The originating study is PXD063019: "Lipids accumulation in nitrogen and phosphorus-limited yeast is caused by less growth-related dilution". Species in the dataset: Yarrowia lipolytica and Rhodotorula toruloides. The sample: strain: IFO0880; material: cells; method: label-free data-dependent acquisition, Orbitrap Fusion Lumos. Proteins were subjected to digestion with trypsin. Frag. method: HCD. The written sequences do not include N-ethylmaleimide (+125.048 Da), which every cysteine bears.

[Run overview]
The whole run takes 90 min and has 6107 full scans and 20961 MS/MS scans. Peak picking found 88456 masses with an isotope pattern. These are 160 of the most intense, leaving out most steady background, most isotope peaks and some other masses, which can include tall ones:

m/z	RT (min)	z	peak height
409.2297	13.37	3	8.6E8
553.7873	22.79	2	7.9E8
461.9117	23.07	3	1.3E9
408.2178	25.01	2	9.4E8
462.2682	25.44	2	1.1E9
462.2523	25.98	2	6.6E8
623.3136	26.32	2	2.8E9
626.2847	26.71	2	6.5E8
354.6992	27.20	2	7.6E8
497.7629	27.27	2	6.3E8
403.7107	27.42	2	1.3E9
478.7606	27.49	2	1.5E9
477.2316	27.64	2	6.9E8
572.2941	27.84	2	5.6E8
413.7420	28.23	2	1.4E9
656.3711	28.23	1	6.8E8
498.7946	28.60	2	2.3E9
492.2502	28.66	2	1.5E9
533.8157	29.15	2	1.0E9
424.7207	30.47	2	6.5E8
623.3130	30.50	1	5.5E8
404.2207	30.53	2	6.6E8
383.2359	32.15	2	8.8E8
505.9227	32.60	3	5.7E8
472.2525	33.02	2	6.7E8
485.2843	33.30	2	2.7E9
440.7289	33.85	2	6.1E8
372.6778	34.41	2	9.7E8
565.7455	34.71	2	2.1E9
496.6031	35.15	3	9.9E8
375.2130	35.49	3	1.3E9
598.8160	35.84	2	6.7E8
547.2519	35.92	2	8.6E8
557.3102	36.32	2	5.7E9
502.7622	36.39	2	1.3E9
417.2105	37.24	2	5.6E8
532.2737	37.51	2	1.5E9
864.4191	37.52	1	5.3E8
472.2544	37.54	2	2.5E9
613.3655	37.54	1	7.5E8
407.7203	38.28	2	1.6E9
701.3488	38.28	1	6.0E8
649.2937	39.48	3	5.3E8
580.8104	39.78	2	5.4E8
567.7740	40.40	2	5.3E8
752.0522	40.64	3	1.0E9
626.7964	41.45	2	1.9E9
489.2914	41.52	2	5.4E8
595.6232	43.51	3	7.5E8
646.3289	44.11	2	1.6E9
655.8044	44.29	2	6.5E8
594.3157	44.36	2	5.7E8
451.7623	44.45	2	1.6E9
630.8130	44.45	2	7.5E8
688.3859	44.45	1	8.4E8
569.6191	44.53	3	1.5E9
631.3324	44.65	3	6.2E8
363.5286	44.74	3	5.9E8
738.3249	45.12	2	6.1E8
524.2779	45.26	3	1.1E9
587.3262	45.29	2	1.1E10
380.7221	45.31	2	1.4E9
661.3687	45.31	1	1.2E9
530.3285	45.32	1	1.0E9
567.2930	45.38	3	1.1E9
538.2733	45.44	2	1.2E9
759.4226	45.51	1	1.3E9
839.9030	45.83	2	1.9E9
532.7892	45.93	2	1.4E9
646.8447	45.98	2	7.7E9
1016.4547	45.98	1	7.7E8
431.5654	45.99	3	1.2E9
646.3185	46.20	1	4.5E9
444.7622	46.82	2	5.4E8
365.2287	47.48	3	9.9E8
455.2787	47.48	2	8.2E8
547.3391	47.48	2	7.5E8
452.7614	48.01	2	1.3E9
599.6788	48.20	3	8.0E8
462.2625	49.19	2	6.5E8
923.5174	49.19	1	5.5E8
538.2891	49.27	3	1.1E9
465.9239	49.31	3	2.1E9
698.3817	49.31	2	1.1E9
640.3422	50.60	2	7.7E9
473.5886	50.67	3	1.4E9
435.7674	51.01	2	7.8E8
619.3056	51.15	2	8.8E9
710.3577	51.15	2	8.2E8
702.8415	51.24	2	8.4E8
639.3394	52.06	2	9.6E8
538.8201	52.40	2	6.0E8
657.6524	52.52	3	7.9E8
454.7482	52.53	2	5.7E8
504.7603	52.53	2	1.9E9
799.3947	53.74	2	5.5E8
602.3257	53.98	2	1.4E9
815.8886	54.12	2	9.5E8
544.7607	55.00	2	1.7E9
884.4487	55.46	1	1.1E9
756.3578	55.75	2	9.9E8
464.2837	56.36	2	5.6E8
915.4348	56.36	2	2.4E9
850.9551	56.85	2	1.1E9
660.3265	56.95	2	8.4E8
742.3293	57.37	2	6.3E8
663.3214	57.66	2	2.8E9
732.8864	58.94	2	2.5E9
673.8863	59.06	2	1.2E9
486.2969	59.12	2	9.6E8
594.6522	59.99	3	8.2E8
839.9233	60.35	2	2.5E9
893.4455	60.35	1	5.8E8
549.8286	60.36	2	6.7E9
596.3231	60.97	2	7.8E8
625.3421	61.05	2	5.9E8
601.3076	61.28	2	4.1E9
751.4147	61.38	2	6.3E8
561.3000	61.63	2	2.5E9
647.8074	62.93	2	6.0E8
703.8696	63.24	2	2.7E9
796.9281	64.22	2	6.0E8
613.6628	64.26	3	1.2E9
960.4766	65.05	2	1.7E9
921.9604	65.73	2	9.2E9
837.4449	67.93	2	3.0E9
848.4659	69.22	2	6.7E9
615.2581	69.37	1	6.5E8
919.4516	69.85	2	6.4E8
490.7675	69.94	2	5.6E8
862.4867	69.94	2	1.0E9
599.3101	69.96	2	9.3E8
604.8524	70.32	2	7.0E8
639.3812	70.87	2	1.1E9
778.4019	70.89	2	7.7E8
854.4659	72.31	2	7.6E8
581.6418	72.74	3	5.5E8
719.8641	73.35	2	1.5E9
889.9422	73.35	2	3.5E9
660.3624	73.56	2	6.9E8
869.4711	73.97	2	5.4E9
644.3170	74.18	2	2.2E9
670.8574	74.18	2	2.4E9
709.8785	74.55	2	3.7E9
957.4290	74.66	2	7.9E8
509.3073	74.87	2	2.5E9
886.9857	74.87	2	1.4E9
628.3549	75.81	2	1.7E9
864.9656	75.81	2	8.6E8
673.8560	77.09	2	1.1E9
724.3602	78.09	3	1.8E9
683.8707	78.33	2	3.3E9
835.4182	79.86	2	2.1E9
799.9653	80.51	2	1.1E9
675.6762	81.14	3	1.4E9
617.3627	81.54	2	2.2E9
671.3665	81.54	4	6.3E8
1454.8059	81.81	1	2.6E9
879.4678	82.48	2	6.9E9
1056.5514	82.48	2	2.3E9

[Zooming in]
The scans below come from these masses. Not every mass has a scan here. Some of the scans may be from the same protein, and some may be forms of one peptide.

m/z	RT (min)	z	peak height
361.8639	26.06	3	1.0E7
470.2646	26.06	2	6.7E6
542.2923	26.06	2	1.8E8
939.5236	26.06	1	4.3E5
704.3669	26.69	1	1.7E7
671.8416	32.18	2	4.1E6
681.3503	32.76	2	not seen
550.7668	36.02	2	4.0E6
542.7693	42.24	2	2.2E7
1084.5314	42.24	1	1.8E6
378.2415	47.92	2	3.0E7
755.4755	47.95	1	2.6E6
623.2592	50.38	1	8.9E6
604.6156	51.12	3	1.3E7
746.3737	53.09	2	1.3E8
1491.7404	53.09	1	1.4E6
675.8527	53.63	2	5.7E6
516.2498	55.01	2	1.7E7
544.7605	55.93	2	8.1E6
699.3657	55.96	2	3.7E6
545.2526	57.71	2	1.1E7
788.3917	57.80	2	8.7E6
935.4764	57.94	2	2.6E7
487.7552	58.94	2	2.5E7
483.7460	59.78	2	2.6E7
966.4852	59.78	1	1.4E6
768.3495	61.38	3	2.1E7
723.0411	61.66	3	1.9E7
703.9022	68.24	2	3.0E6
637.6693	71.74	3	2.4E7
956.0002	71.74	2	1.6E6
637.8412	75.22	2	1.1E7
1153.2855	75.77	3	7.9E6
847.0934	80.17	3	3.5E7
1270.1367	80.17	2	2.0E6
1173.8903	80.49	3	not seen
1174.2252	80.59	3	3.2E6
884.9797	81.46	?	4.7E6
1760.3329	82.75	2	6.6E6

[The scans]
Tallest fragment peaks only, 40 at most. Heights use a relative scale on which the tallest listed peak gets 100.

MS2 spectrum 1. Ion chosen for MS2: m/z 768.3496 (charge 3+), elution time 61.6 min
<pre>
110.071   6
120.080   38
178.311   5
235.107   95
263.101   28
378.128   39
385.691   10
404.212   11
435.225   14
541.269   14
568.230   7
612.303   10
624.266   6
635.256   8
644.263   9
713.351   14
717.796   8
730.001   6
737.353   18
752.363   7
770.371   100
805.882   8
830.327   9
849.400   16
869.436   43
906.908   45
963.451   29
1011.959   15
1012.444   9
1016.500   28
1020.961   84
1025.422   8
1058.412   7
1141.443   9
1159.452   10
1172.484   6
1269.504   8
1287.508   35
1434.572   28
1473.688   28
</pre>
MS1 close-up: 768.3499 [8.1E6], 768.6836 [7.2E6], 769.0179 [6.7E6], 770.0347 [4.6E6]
Peak labels: imm(H) = 110.07, imm(F) = 120.08, a2 = 235.11, b2 = 263.10, b3 = 378.13, y8^2 = 385.69, y4 = 404.21, y9^2 = 435.23, y5 = 541.27, y6 = 612.30, b11-H2O^2 = 635.26, b11^2 = 644.26, y7 = 713.35, b12^2 = 717.80, y20^3 = 730.00, y14^2 = 737.35, y8-H2O = 752.36, y8 = 770.37, y15^2 = 805.88, b7 = 830.33, y16^2 = 849.40, y9 = 869.44, y17^2 = 906.91, y18^2 = 963.45, y19-H2O^2 = 1011.96, y19-NH3^2 = 1012.44, y10 = 1016.50, y19^2 = 1020.96, b9 = 1058.41, b10-H2O = 1141.44, b10 = 1159.45, b11-H2O = 1269.50, b11 = 1287.51, b12 = 1434.57, y14 = 1473.69
Call: DFDLDSHPMTQFVGTAHAGEK
Confidence: 0.99

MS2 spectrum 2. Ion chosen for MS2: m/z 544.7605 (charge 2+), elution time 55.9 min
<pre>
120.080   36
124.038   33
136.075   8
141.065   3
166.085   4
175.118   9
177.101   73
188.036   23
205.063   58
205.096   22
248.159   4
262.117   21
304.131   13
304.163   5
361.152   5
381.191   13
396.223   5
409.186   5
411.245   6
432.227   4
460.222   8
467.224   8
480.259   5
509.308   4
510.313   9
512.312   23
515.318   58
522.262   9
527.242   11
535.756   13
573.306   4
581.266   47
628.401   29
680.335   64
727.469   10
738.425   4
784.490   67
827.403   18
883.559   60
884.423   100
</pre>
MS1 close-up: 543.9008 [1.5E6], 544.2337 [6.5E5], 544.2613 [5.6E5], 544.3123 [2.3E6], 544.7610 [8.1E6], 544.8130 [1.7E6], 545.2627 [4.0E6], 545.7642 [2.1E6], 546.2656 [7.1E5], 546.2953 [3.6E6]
Peak labels: imm(F) = 120.08, imm(Y) = 136.08, y1 = 175.12, a2 = 177.10, b2 = 205.10, b3 = 262.12, y2 = 304.16, a4 = 381.19, b4 = 409.19, y3 = 467.22, precursor-H2O^2 = 535.76, y4 = 581.27, y5 = 680.34, y6 = 827.40, y7 = 884.42
Call: GFGFVNYER
Confidence: 0.99

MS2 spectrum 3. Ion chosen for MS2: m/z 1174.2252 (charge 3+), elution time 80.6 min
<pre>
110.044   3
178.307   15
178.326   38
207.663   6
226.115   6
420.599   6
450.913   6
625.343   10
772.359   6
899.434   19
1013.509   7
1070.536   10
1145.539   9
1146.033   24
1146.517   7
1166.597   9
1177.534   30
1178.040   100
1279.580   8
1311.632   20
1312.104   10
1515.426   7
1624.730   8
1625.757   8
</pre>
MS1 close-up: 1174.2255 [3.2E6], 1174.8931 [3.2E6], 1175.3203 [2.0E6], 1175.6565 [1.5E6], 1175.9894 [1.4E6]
Peak labels: y6 = 625.34, b9 = 899.43, y10 = 1013.51, y11 = 1070.54, y22-CH4SO^2 = 1145.54, y22-CH4SO^2 13C = 1146.03, b12 = 1166.60, y22^2 = 1177.53, y22^2 13C = 1178.04, y15 = 1624.73
Call: AQQMQAAGIPGIPPYM[Oxidation]PGAPMYYGPAGYPQPGAR picked at isotope +1
Confidence: 0.30
Could also be: AQQMQAAGIPGIPPYMPGAPM[Oxidation]YYGPAGYPQPGAR picked at isotope +1 (confidence 0.15); AQQMQAAGIPGIPPYMP[Oxidation]GAPMYYGPAGYPQPGAR picked at isotope +1 (confidence 0.10)

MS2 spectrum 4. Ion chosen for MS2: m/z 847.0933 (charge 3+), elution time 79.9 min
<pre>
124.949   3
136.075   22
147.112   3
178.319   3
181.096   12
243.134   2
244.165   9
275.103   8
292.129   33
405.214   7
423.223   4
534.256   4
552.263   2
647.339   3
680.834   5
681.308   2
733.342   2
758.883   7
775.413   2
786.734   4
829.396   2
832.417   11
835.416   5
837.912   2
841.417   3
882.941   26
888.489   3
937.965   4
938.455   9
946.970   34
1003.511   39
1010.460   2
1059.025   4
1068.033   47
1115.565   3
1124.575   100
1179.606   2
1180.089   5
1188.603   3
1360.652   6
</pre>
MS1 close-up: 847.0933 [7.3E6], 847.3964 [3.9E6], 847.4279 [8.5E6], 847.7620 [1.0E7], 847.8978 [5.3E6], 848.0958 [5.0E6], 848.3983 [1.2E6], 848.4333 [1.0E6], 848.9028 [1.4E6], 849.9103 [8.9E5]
Peak labels: imm(Y) = 136.08, y1 = 147.11, LE internal = 243.13, b2-NH3 = 275.10, b2 = 292.13, b3 = 405.21, y3 = 423.22, b4 = 534.26, y4 = 552.26, b5 = 647.34, y12^2 = 680.83, y5 = 681.31, y13^2 = 758.88, y14^2 = 832.42, precursor-NH3^3 = 841.42, y15^2 = 882.94, y16-H2O^2 = 937.97, y16-NH3^2 = 938.46, y16^2 = 946.97, y17^2 = 1003.51, y8 = 1010.46, b18^2 = 1059.03, y18^2 = 1068.03, y19-H2O^2 = 1115.57, y19^2 = 1124.58, b9 = 1179.61, y20-NH3^2 = 1180.09, y20^2 = 1188.60, y12 = 1360.65
Call: YQLELQTFRPPGVETVEEFEK
Confidence: 0.99

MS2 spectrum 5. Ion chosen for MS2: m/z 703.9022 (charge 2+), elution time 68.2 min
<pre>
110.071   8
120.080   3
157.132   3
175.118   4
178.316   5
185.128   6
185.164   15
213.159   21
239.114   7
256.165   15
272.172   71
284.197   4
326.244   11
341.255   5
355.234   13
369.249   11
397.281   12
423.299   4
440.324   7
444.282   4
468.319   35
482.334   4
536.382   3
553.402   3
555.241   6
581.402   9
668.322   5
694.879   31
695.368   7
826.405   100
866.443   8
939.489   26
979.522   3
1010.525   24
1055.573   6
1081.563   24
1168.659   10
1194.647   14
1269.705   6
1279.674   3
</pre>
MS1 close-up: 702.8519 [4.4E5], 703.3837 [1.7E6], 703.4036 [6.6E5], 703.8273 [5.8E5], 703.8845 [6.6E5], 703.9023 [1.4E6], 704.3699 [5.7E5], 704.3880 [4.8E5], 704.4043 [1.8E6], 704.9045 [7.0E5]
Peak labels: IA-CO internal = 157.13, y1 = 175.12, IA internal = 185.13, a2 = 185.16, b2 = 213.16, IAA internal = 256.17, y2 = 272.17, VIA internal = 284.20, b3 = 326.24, VIAA internal = 355.23, IAAL internal = 369.25, b4 = 397.28, a5 = 440.32, b5 = 468.32, PENVD internal = 555.24, b6 = 581.40, y7 = 826.41, y8 = 939.49, y9 = 1010.53, y10 = 1081.56, y11 = 1194.65
Call: LVIAALPENVDPR
Confidence: 0.99

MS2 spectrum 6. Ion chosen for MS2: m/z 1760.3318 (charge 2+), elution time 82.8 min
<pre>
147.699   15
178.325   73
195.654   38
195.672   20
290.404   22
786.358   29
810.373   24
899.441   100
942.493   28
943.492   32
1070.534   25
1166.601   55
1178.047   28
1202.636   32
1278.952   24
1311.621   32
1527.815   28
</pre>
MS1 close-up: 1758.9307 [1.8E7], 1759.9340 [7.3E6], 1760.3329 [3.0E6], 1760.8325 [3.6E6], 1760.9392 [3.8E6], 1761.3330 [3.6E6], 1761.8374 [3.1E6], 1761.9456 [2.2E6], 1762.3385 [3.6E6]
Peak labels: b8 = 786.36, b9 = 899.44, y11 = 1070.53, b12 = 1166.60
Call: AQQMQAAGIPGIPPYMPGAPM[Oxidation]YYGPAGYPQPGAR
Confidence: 0.30
Could also be: AQQMQAAGIPGIPPYM[Oxidation]PGAPMYYGPAGYPQPGAR (confidence 0.25)

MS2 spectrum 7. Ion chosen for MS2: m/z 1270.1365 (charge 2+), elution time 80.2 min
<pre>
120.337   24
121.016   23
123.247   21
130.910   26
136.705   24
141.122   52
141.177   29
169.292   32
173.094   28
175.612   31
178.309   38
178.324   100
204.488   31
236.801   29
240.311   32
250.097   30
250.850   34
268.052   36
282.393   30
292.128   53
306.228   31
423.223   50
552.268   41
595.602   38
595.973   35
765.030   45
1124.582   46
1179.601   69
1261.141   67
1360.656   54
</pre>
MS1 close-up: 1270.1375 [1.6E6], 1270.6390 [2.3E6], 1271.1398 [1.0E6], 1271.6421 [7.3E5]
The same neutral mass as scan 4, in a different charge state and at about the same time. Shared peaks include scan 4's b2, b9, y3, y4, y12 and y19^2.
Peak labels: b2 = 292.13, y3 = 423.22, y4 = 552.27, y19^2 = 1124.58, b9 = 1179.60, precursor-H2O^2 = 1261.14, y12 = 1360.66
Call: YQLELQTFRPPGVETVEEFEK
Confidence: 0.60

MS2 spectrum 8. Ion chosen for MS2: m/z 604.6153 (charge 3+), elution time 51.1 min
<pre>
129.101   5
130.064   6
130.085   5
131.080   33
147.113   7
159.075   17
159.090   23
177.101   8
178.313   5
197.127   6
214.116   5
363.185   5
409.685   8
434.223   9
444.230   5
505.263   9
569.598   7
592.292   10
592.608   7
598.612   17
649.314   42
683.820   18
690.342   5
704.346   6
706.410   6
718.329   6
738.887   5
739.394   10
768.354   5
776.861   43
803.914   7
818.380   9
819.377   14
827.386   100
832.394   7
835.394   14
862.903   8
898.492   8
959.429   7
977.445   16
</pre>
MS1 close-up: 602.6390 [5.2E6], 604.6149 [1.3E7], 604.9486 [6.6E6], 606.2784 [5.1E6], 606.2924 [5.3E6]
Peak labels: y1-H2O = 129.10, y1-NH3 = 130.09, a2 = 131.08, y1 = 147.11, b2 = 159.08, imm(W) = 159.09, y3 = 363.19, y8-NH3^2 = 409.69, y4 = 434.22, y5 = 505.26, y6 = 592.29, precursor-H2O^3 = 598.61, y7 = 649.31, y12^2 = 683.82, y13-NH3^2 = 768.35, y13^2 = 776.86, y14^2 = 827.39, y8 = 835.39, y15^2 = 862.90, b8-H2O = 959.43, b8 = 977.45
Call: SATWRPYDWGSAASEK
Confidence: 0.99

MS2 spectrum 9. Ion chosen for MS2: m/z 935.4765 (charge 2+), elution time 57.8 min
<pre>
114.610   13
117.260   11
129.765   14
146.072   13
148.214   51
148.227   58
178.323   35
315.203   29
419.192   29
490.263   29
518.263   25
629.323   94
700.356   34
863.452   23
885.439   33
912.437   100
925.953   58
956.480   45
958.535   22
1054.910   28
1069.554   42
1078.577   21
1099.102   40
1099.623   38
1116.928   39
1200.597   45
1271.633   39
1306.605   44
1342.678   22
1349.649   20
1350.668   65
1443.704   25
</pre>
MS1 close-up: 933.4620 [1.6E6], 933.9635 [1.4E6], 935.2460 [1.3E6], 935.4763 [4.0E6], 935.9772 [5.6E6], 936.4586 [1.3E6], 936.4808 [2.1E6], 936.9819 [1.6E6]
Peak labels: y5 = 629.32, y6 = 700.36, y8 = 885.44, y9 = 956.48, y10 = 1069.55, y11 = 1200.60, y12 = 1271.63, y13 = 1342.68, y14 = 1443.70
Call: AQGGLTAAMLANAAPQEQK
Confidence: 0.99

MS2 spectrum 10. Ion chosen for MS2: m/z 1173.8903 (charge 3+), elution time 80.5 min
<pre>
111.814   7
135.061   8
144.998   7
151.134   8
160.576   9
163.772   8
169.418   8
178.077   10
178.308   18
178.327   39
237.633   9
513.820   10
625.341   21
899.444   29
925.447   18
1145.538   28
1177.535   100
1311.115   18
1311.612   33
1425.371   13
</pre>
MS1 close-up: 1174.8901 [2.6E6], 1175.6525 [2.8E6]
Peak labels: y6 = 625.34, b9 = 899.44, y18^2 = 925.45, y22-CH4SO^2 = 1145.54, y22^2 = 1177.54, y25^2 = 1311.12, y25^2 13C = 1311.61
Call: AQQMQAAGIPGIPPYM[Oxidation]PGAPMYYGPAGYPQPGAR
Confidence: 0.55
Could also be: AQQMQAAGIPGIPPYMPGAPM[Oxidation]YYGPAGYPQPGAR (confidence 0.05)

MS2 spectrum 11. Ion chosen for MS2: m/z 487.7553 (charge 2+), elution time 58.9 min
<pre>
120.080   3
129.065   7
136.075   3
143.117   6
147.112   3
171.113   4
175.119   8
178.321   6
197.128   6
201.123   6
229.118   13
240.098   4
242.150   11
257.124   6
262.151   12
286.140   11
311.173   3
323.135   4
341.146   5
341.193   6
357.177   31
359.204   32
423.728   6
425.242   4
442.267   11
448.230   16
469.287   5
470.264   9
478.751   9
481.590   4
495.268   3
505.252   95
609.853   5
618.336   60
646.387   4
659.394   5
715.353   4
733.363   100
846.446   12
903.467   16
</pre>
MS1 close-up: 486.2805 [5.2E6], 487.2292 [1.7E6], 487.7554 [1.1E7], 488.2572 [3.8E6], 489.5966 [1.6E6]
Peak labels: b2 = 129.07, GL-CO internal = 143.12, GL internal = 171.11, y1 = 175.12, LD-CO internal = 201.12, LD internal = 229.12, b3 = 242.15, y2 = 262.15, GLD internal = 286.14, b4 = 357.18, y7^2 = 423.73, a5 = 442.27, y3 = 448.23, b5 = 470.26, precursor-H2O^2 = 478.75, y4 = 505.25, y5 = 618.34, y6-H2O = 715.35, y6 = 733.36, y7 = 846.45, y8 = 903.47
Call: AGLDLGWSR
Confidence: 0.99

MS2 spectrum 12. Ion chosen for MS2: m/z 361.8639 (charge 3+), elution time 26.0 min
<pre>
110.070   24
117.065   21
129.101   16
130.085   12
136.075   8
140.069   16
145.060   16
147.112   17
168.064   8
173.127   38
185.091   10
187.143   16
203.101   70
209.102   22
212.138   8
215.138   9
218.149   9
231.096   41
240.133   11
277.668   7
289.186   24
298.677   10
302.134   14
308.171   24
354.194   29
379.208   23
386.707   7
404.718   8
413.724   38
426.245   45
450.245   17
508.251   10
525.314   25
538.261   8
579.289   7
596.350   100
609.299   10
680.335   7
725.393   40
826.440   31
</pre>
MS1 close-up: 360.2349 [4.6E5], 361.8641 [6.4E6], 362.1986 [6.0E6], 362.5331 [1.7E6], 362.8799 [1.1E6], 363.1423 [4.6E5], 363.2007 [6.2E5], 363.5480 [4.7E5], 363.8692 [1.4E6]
Peak labels: imm(H) = 110.07, a2 = 117.07, y1-H2O = 129.10, y1-NH3 = 130.09, b2 = 145.06, y1 = 147.11, IT-CO internal = 187.14, TE-CO internal = 203.10, HA internal = 209.10, IT internal = 215.14, y2 = 218.15, TE internal = 231.10, b3-H2O = 240.13, y3 = 289.19, y6^2 = 298.68, TEA internal = 302.13, AVH internal = 308.17, y7-H2O^2 = 354.19, AVHA internal = 379.21, y8-H2O^2 = 404.72, y8^2 = 413.72, y4 = 426.25, y5 = 525.31, y6 = 596.35, y7 = 725.39, y8 = 826.44
Call: GSITEAVHAAK
Confidence: 0.99

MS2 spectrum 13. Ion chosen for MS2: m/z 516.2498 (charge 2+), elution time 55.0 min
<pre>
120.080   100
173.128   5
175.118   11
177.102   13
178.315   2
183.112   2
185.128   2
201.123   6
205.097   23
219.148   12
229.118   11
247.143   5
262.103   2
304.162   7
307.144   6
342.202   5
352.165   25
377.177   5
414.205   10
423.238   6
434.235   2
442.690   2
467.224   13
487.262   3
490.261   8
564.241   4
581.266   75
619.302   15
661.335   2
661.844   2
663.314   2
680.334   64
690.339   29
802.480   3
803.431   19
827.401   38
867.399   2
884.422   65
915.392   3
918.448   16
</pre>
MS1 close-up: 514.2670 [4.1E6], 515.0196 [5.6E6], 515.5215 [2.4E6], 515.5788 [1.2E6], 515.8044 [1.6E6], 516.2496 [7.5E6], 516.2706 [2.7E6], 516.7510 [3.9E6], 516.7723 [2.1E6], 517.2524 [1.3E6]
Against scan 2, this peptide measures about 57.02 Da lighter. Shared peaks include scan 2's y1, y2, y3, y4, y5, y6 and y7. Moved by the same mass: that scan's b3 to 205.10 (b2 here), b4 to 352.17 (b3 here).
Peak labels: imm(F) = 120.08, y1 = 175.12, a2 = 177.10, b2 = 205.10, FV-CO internal = 219.15, FV internal = 247.14, y2 = 304.16, b3 = 352.17, y6^2 = 414.21, y3 = 467.22, y4-NH3 = 564.24, y4 = 581.27, y5-NH3 = 663.31, y5 = 680.33, y6 = 827.40, y7-NH3 = 867.40, y7 = 884.42
Call: FGFVNYER
Confidence: 0.99

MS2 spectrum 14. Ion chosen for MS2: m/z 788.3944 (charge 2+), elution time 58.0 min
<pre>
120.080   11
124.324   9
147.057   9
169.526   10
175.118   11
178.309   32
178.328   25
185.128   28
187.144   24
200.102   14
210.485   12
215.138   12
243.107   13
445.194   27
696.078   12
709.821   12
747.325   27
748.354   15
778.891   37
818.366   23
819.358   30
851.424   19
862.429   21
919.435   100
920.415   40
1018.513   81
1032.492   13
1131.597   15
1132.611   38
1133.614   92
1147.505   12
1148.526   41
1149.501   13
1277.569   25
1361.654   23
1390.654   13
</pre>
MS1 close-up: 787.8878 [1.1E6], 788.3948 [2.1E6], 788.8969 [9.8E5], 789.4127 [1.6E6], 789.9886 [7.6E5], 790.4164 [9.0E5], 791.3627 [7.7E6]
Peak labels: y1 = 175.12, a2 = 187.14, b2 = 215.14, b4 = 445.19, y7 = 862.43, y8 = 919.44, y9 = 1018.51, y10 = 1131.60, y12 = 1361.65
Call: TLDDIVGNTETIER
Confidence: 0.90

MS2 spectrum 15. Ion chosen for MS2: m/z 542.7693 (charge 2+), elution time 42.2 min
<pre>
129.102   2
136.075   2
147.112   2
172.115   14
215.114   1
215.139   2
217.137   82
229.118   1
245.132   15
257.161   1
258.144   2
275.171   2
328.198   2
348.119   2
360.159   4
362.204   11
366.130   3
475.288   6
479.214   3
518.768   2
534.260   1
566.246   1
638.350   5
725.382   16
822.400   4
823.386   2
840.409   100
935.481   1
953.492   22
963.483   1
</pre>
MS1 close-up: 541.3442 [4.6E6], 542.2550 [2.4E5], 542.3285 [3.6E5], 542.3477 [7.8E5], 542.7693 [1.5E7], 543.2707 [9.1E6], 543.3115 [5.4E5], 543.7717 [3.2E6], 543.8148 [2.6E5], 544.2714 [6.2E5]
Peak labels: y1-H2O = 129.10, imm(Y) = 136.08, y1 = 147.11, a2 = 217.14, ID internal = 229.12, b2 = 245.13, y2-H2O = 257.16, y2-NH3 = 258.14, y2 = 275.17, DSY-H2O internal = 348.12, b3 = 360.16, y3 = 362.20, DSY internal = 366.13, y4 = 475.29, IDSY internal = 479.21, precursor-NH3^2 = 534.26, y5 = 638.35, y6 = 725.38, y7-H2O = 822.40, y7-NH3 = 823.39, y7 = 840.41, y8-H2O = 935.48, y8 = 953.49
Call: MIDSYLSQK
Confidence: 0.99

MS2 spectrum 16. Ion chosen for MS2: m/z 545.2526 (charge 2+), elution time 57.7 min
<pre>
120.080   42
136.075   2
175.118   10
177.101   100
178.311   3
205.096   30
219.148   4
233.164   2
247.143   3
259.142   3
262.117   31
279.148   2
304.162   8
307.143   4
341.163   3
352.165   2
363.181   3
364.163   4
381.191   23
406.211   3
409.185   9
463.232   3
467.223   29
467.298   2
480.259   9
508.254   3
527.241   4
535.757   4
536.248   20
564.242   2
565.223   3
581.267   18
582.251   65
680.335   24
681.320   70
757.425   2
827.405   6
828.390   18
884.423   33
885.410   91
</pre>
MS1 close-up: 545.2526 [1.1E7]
Against scan 2, the neutral mass is about 0.98 Da heavier. Recurring here: scan 2's b2, b3, b4, y1, y2 and y3. Moved by the same mass: scan 2's y4 to 582.25, y5 to 681.32, y6 to 828.39, y7 to 885.41.
Peak labels: imm(F) = 120.08, imm(Y) = 136.08, y1 = 175.12, a2 = 177.10, b2 = 205.10, FV-CO internal = 219.15, FV internal = 247.14, b3 = 262.12, y2 = 304.16, y5^2 = 341.16, FGF internal = 352.17, a4 = 381.19, b4 = 409.19, y3 = 467.22, a5 = 480.26, b5 = 508.25, precursor-H2O^2 = 536.25, y4-H2O = 564.24, y4-NH3 = 565.22, y4 = 582.25, y5 = 681.32, y6 = 828.39, y7 = 885.41
Call: GFGFVN[Deamidated]YER
Confidence: 0.99

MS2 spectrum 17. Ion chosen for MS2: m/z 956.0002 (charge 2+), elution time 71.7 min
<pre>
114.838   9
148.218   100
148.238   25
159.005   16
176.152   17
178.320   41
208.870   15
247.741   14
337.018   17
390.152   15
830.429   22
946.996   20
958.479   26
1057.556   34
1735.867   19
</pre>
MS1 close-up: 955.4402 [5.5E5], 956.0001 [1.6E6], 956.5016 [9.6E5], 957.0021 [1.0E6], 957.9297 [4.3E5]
Peak labels: y7 = 830.43, precursor-H2O^2 = 947.00, y9 = 958.48, y10 = 1057.56
Call: ELVDFHIVGAPQTLSER
Confidence: 0.60

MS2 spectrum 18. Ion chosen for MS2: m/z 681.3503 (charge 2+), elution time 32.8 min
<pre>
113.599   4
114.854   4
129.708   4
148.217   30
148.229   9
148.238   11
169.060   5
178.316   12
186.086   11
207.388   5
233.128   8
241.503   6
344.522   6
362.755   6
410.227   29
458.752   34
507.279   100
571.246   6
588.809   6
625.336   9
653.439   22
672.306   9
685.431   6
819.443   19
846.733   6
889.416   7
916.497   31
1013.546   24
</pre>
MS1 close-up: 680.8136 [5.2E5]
Peak labels: b2-NH3 = 169.06, b2 = 186.09, y9^2 = 410.23, y10^2 = 458.75, y11^2 = 507.28, y12^2 = 588.81, y7 = 625.34, y9 = 819.44, y10 = 916.50, y11 = 1013.55
Call: GQYPPPPPGAAGPR
Confidence: 0.90

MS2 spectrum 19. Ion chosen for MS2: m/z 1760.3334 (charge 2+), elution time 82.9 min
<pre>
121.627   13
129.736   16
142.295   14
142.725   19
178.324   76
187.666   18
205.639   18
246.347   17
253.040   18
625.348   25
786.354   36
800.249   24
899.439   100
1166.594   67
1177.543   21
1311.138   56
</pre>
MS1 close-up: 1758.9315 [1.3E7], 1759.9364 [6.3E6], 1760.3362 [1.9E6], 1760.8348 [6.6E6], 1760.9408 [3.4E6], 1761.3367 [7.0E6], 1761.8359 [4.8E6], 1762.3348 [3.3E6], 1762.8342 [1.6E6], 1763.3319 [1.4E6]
Peak labels: y6 = 625.35, b8 = 786.35, b9 = 899.44, b12 = 1166.59, y22^2 = 1177.54, y25^2 = 1311.14
Call: AQQMQAAGIPGIPPYMPGAPM[Oxidation]YYGPAGYPQPGAR
Confidence: 0.30
Could also be: AQQMQAAGIPGIPPYM[Oxidation]PGAPMYYGPAGYPQPGAR (confidence 0.25)

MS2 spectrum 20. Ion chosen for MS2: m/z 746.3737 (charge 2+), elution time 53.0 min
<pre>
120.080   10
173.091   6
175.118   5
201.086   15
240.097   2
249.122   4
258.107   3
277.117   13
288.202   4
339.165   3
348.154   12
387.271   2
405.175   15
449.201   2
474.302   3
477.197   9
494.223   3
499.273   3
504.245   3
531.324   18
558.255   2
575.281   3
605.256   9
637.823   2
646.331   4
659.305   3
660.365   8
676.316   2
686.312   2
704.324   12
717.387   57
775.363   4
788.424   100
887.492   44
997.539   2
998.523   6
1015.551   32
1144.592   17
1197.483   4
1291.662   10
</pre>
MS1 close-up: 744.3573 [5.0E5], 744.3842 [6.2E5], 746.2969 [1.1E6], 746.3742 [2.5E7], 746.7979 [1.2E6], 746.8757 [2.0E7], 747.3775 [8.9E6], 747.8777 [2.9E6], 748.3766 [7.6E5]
Peak labels: imm(F) = 120.08, a2 = 173.09, y1 = 175.12, b2 = 201.09, EQ-H2O internal = 240.10, EF-CO internal = 249.12, EQ internal = 258.11, EF internal = 277.12, y2 = 288.20, b3 = 348.15, y3 = 387.27, FEQ internal = 405.18, a4 = 449.20, y4 = 474.30, b4 = 477.20, y10-H2O^2 = 499.27, FEQV internal = 504.25, y5 = 531.32, b5 = 605.26, y12-NH3^2 = 637.82, y12^2 = 646.33, y6 = 660.37, b6-H2O = 686.31, b6 = 704.32, y7 = 717.39, b7 = 775.36, y8 = 788.42, y9 = 887.49, y10-H2O = 997.54, y10-NH3 = 998.52, y10 = 1015.55, y11 = 1144.59, y12 = 1291.66
Call: AEFEQVAGEGSVLR
Confidence: 0.99

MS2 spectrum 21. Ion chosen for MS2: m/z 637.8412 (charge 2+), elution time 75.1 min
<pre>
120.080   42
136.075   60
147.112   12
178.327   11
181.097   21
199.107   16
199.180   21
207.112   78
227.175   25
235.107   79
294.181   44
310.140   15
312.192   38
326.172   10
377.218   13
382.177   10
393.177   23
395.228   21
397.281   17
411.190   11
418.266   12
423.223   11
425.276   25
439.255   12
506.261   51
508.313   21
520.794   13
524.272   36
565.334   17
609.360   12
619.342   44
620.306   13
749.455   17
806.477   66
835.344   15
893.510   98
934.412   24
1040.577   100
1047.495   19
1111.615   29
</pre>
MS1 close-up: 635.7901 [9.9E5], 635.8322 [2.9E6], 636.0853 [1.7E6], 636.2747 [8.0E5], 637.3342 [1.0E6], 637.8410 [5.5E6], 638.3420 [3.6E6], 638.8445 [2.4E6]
Peak labels: imm(F) = 120.08, imm(Y) = 136.08, y1 = 147.11, a2 = 207.11, b2 = 235.11, b3 = 382.18, y8-NH3^2 = 395.23, y4 = 418.27, y10^2 = 520.79, y5 = 565.33, y6-NH3 = 619.34, y7 = 749.46, y8 = 806.48, y9 = 893.51, y10 = 1040.58, y11 = 1111.62
Call: YAFSGIAFSAIK
Confidence: 0.99

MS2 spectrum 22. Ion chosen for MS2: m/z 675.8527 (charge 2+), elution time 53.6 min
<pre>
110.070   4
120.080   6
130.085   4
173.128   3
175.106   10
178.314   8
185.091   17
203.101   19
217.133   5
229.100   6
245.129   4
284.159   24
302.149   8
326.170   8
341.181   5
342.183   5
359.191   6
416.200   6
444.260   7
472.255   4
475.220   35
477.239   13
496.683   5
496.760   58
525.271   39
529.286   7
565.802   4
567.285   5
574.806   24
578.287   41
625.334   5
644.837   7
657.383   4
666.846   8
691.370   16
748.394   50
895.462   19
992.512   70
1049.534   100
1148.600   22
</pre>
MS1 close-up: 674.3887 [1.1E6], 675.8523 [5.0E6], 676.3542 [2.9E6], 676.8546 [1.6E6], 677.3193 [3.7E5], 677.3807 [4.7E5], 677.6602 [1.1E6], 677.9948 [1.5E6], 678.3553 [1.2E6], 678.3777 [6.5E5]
Peak labels: imm(F) = 120.08, a2 = 175.11, b2-H2O = 185.09, b2 = 203.10, PF-CO internal = 217.13, PF internal = 245.13, b3-H2O = 284.16, GPF internal = 302.15, b4-H2O = 341.18, b4 = 359.19, y4 = 477.24, y9^2 = 496.76, y10^2 = 525.27, y11-H2O^2 = 565.80, y11^2 = 574.81, y5 = 578.29, y12^2 = 625.33, precursor-H2O^2 = 666.85, y6 = 691.37, y7 = 748.39, y8 = 895.46, y9 = 992.51, y10 = 1049.53, y11 = 1148.60
Call: TTVGPFGITSQSR
Confidence: 0.99

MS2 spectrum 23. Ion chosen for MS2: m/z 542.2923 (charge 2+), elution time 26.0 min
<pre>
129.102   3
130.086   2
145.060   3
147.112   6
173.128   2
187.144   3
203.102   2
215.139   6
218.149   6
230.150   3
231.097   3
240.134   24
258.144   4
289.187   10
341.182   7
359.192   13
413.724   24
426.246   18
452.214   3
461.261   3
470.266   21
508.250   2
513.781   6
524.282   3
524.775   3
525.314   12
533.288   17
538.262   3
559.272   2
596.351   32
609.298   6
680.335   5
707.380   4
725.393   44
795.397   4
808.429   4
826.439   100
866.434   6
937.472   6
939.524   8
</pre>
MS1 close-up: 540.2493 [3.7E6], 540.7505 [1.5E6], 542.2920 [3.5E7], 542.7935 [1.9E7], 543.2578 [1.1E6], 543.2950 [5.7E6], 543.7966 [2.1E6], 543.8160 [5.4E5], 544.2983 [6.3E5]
Same neutral mass as scan 12, at another charge and at about the same time. Recurring here: scan 12's y2, y3, y4, y5, y6, y7, y8 and y8^2.
Peak labels: y1-H2O = 129.10, y1-NH3 = 130.09, b2 = 145.06, y1 = 147.11, IT-CO internal = 187.14, TE-CO internal = 203.10, IT internal = 215.14, y2 = 218.15, a3 = 230.15, TE internal = 231.10, b3-H2O = 240.13, b3 = 258.14, y3 = 289.19, b4-H2O = 341.18, b4 = 359.19, y8^2 = 413.72, y4 = 426.25, y9-H2O^2 = 461.26, y9^2 = 470.27, y10^2 = 513.78, y5 = 525.31, precursor-H2O^2 = 533.29, b6 = 559.27, y6 = 596.35, y7-H2O = 707.38, y7 = 725.39, b8 = 795.40, y8-H2O = 808.43, y8 = 826.44, b9 = 866.43, b10 = 937.47, y9 = 939.52
Call: GSITEAVHAAK
Confidence: 0.99

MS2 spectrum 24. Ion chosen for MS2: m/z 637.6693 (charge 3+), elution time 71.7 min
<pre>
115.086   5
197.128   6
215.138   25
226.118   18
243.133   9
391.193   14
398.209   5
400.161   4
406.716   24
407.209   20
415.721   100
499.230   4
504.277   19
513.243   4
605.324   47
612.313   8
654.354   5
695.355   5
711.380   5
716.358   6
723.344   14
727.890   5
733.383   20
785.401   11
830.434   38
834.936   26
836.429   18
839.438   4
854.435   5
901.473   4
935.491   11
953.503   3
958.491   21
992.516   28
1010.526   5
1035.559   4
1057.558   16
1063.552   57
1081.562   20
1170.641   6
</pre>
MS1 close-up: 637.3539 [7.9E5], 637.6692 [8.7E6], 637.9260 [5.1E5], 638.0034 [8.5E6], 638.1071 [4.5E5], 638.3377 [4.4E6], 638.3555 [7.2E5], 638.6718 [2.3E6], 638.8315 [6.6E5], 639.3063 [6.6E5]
Peak labels: a2 = 215.14, PQ internal = 226.12, b2 = 243.13, y3 = 391.19, DFH internal = 400.16, y7-H2O^2 = 406.72, y7-NH3^2 = 407.21, y7^2 = 415.72, VDFH internal = 499.23, y4 = 504.28, DFHI internal = 513.24, y5 = 605.32, y12^2 = 654.35, b13-H2O^2 = 695.36, y6-NH3 = 716.36, b6-H2O = 723.34, y13^2 = 727.89, y6 = 733.38, y14^2 = 785.40, y7 = 830.43, y15^2 = 834.94, b7-H2O = 836.43, b7 = 854.44, y8 = 901.47, b8-H2O = 935.49, b8 = 953.50, y9 = 958.49, b9-H2O = 992.52, b9 = 1010.53, y10 = 1057.56, b10-H2O = 1063.55, b10 = 1081.56, y11 = 1170.64
Call: ELVDFHIVGAPQTLSER
Confidence: 0.99

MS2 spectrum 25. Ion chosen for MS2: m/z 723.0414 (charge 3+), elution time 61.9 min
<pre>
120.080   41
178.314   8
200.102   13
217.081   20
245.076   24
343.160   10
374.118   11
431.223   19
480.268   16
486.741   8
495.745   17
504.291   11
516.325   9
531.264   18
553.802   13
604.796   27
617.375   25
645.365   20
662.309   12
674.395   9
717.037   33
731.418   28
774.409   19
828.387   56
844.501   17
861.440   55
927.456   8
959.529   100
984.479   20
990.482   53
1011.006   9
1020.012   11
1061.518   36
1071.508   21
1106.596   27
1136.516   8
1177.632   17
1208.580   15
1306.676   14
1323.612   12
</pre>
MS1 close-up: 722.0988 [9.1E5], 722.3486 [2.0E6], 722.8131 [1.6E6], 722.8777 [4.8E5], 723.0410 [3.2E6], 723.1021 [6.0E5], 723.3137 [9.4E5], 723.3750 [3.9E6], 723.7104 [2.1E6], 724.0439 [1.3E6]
Peak labels: imm(F) = 120.08, ES internal = 217.08, ENV internal = 343.16, y7^2 = 431.22, b9^2 = 480.27, y8-H2O^2 = 486.74, y8^2 = 495.75, b4 = 504.29, y4 = 516.33, y9^2 = 531.26, b10^2 = 553.80, y10^2 = 604.80, b5 = 617.38, y5 = 645.37, y11^2 = 662.31, b6 = 674.40, precursor-H2O^3 = 717.04, b7 = 731.42, y6 = 774.41, b8 = 844.50, y7 = 861.44, b9 = 959.53, y8 = 990.48, b18^2 = 1011.01, y9 = 1061.52, b10 = 1106.60, b11 = 1177.63, y10 = 1208.58, b12 = 1306.68, y11 = 1323.61
Call: RTVFIGGLDFAESEENVRK
Confidence: 0.99

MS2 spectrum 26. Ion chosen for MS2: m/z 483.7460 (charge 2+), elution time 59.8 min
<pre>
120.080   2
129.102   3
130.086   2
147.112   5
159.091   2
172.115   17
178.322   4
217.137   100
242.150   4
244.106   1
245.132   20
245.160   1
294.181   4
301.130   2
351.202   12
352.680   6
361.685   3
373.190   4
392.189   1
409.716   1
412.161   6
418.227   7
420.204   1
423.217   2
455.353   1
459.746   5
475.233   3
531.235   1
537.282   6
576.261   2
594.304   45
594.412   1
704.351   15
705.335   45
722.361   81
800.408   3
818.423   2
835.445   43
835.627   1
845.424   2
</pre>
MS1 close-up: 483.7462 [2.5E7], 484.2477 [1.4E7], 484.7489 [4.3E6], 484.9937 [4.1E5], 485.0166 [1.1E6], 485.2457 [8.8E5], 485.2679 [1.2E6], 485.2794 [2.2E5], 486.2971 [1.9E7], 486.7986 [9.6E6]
Peak labels: imm(F) = 120.08, y1-H2O = 129.10, y1-NH3 = 130.09, y1 = 147.11, imm(W) = 159.09, a2 = 217.14, LQ internal = 242.15, GW internal = 244.11, b2 = 245.13, y2 = 294.18, GWG internal = 301.13, y3 = 351.20, y6^2 = 361.69, b3 = 373.19, y7-NH3^2 = 409.72, y7^2 = 418.23, precursor-NH3^2 = 475.23, y4 = 537.28, y5 = 594.30, y6-NH3 = 705.34, y6 = 722.36, y7-NH3 = 818.42, y7 = 835.45
Call: MLQGWGFK
Confidence: 0.99

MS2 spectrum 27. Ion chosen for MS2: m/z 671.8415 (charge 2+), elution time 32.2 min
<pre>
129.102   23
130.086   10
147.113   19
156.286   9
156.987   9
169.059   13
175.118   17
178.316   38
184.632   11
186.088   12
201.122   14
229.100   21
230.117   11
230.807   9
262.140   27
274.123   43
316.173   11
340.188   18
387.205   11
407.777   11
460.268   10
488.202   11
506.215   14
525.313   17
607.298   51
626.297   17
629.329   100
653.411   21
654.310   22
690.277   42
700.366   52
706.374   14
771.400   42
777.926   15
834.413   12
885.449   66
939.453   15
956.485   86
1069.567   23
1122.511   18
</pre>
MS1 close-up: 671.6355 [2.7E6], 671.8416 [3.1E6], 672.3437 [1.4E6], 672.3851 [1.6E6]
Relative to scan 9, this peptide measures about 527.27 Da lighter. The peaks in common include scan 9's y5, y6, y8, y9 and y10.
Peak labels: y1-H2O = 129.10, y1-NH3 = 130.09, y1 = 147.11, AN internal = 186.09, b3 = 274.12, AML internal = 316.17, b4 = 387.21, b7-NH3 = 626.30, y5 = 629.33, y6 = 700.37, y7 = 771.40, y8 = 885.45, y9 = 956.49, y10 = 1069.57
Call: AAMLANAAPQEQK
Confidence: 0.99

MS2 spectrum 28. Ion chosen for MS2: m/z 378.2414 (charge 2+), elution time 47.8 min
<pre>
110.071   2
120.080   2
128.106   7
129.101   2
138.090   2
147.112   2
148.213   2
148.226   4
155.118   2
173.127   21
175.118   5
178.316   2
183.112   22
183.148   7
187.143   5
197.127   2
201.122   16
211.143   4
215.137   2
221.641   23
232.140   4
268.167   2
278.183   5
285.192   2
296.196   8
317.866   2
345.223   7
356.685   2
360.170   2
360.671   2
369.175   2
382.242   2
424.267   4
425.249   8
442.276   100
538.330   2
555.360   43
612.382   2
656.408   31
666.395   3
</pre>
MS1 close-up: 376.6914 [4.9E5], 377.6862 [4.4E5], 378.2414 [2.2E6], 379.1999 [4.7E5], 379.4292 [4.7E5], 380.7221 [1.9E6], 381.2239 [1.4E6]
Peak labels: a2 = 173.13, y1 = 175.12, b2-H2O = 183.11, LP-CO internal = 183.15, TL-CO internal = 187.14, TL-H2O internal = 197.13, b2 = 201.12, LP internal = 211.14, TL internal = 215.14, y4^2 = 221.64, y2 = 232.14, y5^2 = 278.18, b3-H2O = 296.20, y3 = 345.22, y4-H2O = 424.27, y4-NH3 = 425.25, y4 = 442.28, y5-NH3 = 538.33, y5 = 555.36, y6 = 656.41
Call: VTLPLGR
Confidence: 0.99

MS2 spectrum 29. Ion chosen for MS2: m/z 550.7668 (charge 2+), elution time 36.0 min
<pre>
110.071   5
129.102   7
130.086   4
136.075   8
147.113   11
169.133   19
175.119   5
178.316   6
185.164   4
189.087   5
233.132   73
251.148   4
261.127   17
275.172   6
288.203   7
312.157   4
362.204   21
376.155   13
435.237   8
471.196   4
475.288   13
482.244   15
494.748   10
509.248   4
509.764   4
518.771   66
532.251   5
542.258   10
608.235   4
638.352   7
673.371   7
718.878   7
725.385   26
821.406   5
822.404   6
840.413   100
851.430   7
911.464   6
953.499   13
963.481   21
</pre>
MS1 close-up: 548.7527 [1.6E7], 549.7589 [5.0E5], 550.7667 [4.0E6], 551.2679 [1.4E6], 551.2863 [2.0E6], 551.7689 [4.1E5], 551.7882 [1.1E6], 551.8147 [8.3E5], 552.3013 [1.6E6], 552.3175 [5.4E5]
Compared with scan 15, this peptide measures about 15.99 Da heavier. The peaks in common include scan 15's y1, y2, y3, y4, y5, y6, y7 and y8. Shifted by that mass: scan 15's b2 to 261.13, b3 to 376.16.
Peak labels: y1-H2O = 129.10, y1-NH3 = 130.09, imm(Y) = 136.08, y1 = 147.11, a2 = 233.13, b2 = 261.13, y2 = 275.17, b3-CH4SO = 312.16, y3 = 362.20, b3 = 376.16, y4 = 475.29, precursor-CH4SO^2 = 518.77, precursor-NH3^2 = 542.26, b5-H2O = 608.24, y5 = 638.35, y6 = 725.39, y7-H2O = 822.40, y7 = 840.41, y8 = 953.50
Call: M[Oxidation]IDSYLSQK
Confidence: 0.99

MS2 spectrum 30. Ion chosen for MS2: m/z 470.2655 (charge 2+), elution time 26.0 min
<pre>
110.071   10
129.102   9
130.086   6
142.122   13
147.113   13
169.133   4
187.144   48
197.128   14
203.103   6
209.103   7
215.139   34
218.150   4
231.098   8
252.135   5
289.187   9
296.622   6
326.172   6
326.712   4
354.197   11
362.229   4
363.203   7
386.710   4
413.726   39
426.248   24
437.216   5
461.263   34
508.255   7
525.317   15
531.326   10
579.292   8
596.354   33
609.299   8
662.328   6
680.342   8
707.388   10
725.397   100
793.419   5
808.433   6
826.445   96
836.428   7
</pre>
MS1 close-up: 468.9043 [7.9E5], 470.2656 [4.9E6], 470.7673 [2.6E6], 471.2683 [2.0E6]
Relative to scan 12, this peptide measures about 144.05 Da lighter. The two peak together, so the shorter may have broken off the longer in the ion source. Recurring here: that scan's y2, y3, y4, y5, y6, y7, y8 and y8^2.
Peak labels: imm(H) = 110.07, y1-H2O = 129.10, y1-NH3 = 130.09, y1 = 147.11, a2 = 187.14, b2-H2O = 197.13, TE-CO internal = 203.10, HA internal = 209.10, b2 = 215.14, y2 = 218.15, TE internal = 231.10, y3 = 289.19, b6^2 = 326.17, y7-H2O^2 = 354.20, y7^2 = 363.20, y8^2 = 413.73, y4 = 426.25, EAVH internal = 437.22, precursor-H2O^2 = 461.26, y5 = 525.32, y6 = 596.35, y7-H2O = 707.39, y7 = 725.40, b8 = 793.42, y8-H2O = 808.43, y8 = 826.45
Call: ITEAVHAAK
Confidence: 0.99

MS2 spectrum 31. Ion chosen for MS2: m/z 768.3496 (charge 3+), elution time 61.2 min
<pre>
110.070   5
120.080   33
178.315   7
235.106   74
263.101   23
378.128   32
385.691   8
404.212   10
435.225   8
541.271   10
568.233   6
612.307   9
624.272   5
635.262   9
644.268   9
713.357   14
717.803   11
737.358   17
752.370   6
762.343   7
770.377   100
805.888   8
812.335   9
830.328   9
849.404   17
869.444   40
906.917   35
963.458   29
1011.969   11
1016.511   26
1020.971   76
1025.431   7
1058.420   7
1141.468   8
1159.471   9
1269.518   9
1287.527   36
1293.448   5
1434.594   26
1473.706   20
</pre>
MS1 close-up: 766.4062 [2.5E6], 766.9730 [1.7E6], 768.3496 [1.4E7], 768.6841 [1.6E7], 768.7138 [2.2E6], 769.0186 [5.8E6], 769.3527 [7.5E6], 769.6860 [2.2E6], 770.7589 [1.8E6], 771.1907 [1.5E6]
The same precursor as scan 1 and at about the same time. Recurring here: that scan's y10, y14, y14^2, y15^2, y16^2, y17^2, y18^2 and y19^2.
Peak labels: imm(H) = 110.07, imm(F) = 120.08, a2 = 235.11, b2 = 263.10, b3 = 378.13, y8^2 = 385.69, y4 = 404.21, y9^2 = 435.23, y5 = 541.27, y6 = 612.31, b11-H2O^2 = 635.26, b11^2 = 644.27, y7 = 713.36, b12^2 = 717.80, y14^2 = 737.36, y8-H2O = 752.37, precursor-H2O^3 = 762.34, y8 = 770.38, y15^2 = 805.89, b7 = 830.33, y16^2 = 849.40, y9 = 869.44, y17^2 = 906.92, y18^2 = 963.46, y19-H2O^2 = 1011.97, y10 = 1016.51, y19^2 = 1020.97, b9 = 1058.42, b10-H2O = 1141.47, b10 = 1159.47, b11-H2O = 1269.52, b11 = 1287.53, b12 = 1434.59, y14 = 1473.71
Call: DFDLDSHPMTQFVGTAHAGEK
Confidence: 0.99

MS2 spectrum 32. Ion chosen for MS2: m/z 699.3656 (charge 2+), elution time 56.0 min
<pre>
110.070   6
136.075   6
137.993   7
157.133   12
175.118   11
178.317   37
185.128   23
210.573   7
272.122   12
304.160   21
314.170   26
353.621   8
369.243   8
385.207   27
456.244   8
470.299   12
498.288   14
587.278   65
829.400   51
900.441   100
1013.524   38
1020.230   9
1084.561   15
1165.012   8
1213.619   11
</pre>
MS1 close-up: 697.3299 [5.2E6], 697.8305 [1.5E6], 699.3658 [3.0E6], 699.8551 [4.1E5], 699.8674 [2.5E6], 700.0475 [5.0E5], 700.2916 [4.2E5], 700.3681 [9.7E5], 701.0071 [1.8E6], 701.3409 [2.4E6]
Peak labels: a2 = 157.13, y1 = 175.12, b2 = 185.13, AEA internal = 272.12, y2 = 304.16, b3 = 314.17, b4 = 385.21, a5 = 470.30, b5 = 498.29, y5 = 587.28, y7 = 829.40, y8 = 900.44, y9 = 1013.52, y10 = 1084.56
Call: LAEALAELPADER
Confidence: 0.99

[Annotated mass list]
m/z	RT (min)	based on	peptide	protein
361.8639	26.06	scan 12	GSITEAVHAAK	Nicotinate-nucleotide pyrophosphorylase [carboxylating] (A0A061ATL8)
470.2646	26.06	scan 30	ITEAVHAAK	Nicotinate-nucleotide pyrophosphorylase [carboxylating] (A0A061ATL8)
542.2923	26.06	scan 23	GSITEAVHAAK	Nicotinate-nucleotide pyrophosphorylase [carboxylating] (A0A061ATL8)
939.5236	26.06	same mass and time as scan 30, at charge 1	ITEAVHAAK	Nicotinate-nucleotide pyrophosphorylase [carboxylating] (A0A061ATL8)
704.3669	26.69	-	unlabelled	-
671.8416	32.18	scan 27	AAMLANAAPQEQK	Polyadenylate-binding protein (A0A061BHS4)
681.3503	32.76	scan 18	GQYPPPPPGAAGPR	Polyadenylate-binding protein (A0A061BHS4)
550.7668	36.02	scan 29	M[Oxidation]IDSYLSQK	Thymidylate kinase (A0A511KGQ9)
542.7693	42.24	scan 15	MIDSYLSQK	Thymidylate kinase (A0A511KGQ9)
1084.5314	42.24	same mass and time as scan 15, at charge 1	MIDSYLSQK	Thymidylate kinase (A0A511KGQ9)
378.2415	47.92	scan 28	VTLPLGR	Replication factor C subunit 4 (A0A061B0W2)
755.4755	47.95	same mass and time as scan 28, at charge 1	VTLPLGR	Replication factor C subunit 4 (A0A061B0W2)
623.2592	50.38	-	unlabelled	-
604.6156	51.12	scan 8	SATWRPYDWGSAASEK	RHTO0S01e15786g1_1 (A0A061ALF3)
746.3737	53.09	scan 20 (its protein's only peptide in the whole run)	AEFEQVAGEGSVLR	WD40-repeat-containing domain protein (A0A2S9ZVW7) (rests on one peptide)
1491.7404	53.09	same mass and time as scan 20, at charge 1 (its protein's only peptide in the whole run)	AEFEQVAGEGSVLR	WD40-repeat-containing domain protein (A0A2S9ZVW7) (rests on one peptide)
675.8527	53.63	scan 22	TTVGPFGITSQSR	Cytochrome b-c1 complex subunit Rieske, mitochondrial (A0A0K3CGZ5)
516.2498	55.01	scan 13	FGFVNYER	Polyadenylate-binding protein (A0A061BHS4)
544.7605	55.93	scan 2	GFGFVNYER	Polyadenylate-binding protein (A0A061BHS4)
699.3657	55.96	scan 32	LAEALAELPADER	Nucleolar protein 12 (A0A2T0AF61)
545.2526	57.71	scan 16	GFGFVN[Deamidated]YER	Polyadenylate-binding protein (A0A061BHS4)
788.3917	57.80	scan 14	TLDDIVGNTETIER	Replication factor C subunit 4 (A0A061B0W2)
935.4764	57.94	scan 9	AQGGLTAAMLANAAPQEQK	Polyadenylate-binding protein (A0A061BHS4)
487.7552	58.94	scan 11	AGLDLGWSR	RHTO0S01e15786g1_1 (A0A061ALF3)
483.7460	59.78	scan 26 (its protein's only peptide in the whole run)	MLQGWGFK	RHTO0S06e05512g1_1 (A0A061AX04) (rests on one peptide)
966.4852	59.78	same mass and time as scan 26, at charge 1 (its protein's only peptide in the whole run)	MLQGWGFK	RHTO0S06e05512g1_1 (A0A061AX04) (rests on one peptide)
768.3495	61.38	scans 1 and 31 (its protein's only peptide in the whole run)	DFDLDSHPMTQFVGTAHAGEK	Phytanoyl-CoA dioxygenase (A0A2S9ZXH1) (rests on one peptide)
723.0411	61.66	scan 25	RTVFIGGLDFAESEENVRK	Nucleolar protein 12 (A0A2T0AF61)
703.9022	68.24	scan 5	LVIAALPENVDPR	Nucleolar protein 12 (A0A2T0AF61)
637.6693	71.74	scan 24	ELVDFHIVGAPQTLSER	RHTO0S01e15786g1_1 (A0A061ALF3)
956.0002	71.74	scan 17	ELVDFHIVGAPQTLSER (uncertain)	RHTO0S01e15786g1_1 (A0A061ALF3), if the peptide is right
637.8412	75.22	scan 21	YAFSGIAFSAIK	Thymidylate kinase (A0A511KGQ9)
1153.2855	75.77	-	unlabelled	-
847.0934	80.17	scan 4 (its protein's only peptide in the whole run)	YQLELQTFRPPGVETVEEFEK	Putative Phosphoadenylyl-sulfate reductase Thioredoxin (A0A0K3CRW2) (rests on one peptide)
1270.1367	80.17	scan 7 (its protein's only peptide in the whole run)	YQLELQTFRPPGVETVEEFEK (uncertain)	Putative Phosphoadenylyl-sulfate reductase Thioredoxin (A0A0K3CRW2), if the peptide is right (rests on one peptide)
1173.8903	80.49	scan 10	AQQMQAAGIPGIPPYM[Oxidation]PGAPMYYGPAGYPQPGAR (uncertain)	Polyadenylate-binding protein (A0A061BHS4), if the peptide is right
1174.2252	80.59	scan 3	AQQMQAAGIPGIPPYM[Oxidation]PGAPMYYGPAGYPQPGAR picked at isotope +1 (only a guess)	Polyadenylate-binding protein (A0A061BHS4), if the peptide is right
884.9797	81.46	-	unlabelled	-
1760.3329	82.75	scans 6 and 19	AQQMQAAGIPGIPPYMPGAPM[Oxidation]YYGPAGYPQPGAR (only a guess)	Polyadenylate-binding protein (A0A061BHS4), if the peptide is right

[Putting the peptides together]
- Scans 2, 9, 13, 16, 18 and 27: 5 peptides of Polyadenylate-binding protein (RHTO0S_27e01376g, A0A061BHS4). These scans cover residues 296-304, 526-539 and 611-629 of its 716 residues. Scans 3, 6, 10 and 19 may belong here too.
- Scans 5, 25 and 32: 3 peptides of Nucleolar protein 12 (AAT19DRAFT_12055, A0A2T0AF61). These scans cover residues 357-369, 435-453 and 588-600 of its 672 residues.
- Scans 8, 11 and 24: 3 peptides of RHTO0S01e15786g1_1 (RHTO0S_01e15786g, A0A061ALF3). These scans cover residues 263-278, 421-429 and 578-594 of its 938 residues. Scan 17 may belong here too.
- Scans 12, 23 and 30: 2 peptides of Nicotinate-nucleotide pyrophosphorylase [carboxylating] (RHTO0S_05e09032g, A0A061ATL8). These scans cover residues 192-202 of its 314 residues.
- Scans 14 and 28: 2 peptides of Replication factor C subunit 4 (RHTO0S_08e02564g, A0A061B0W2). These scans cover residues 39-52 and 122-128 of its 359 residues.
- Scans 15, 21 and 29: 2 peptides of Thymidylate kinase (Rt10032_c08g3567, A0A511KGQ9). These scans cover residues 59-67 and 105-116 of its 230 residues.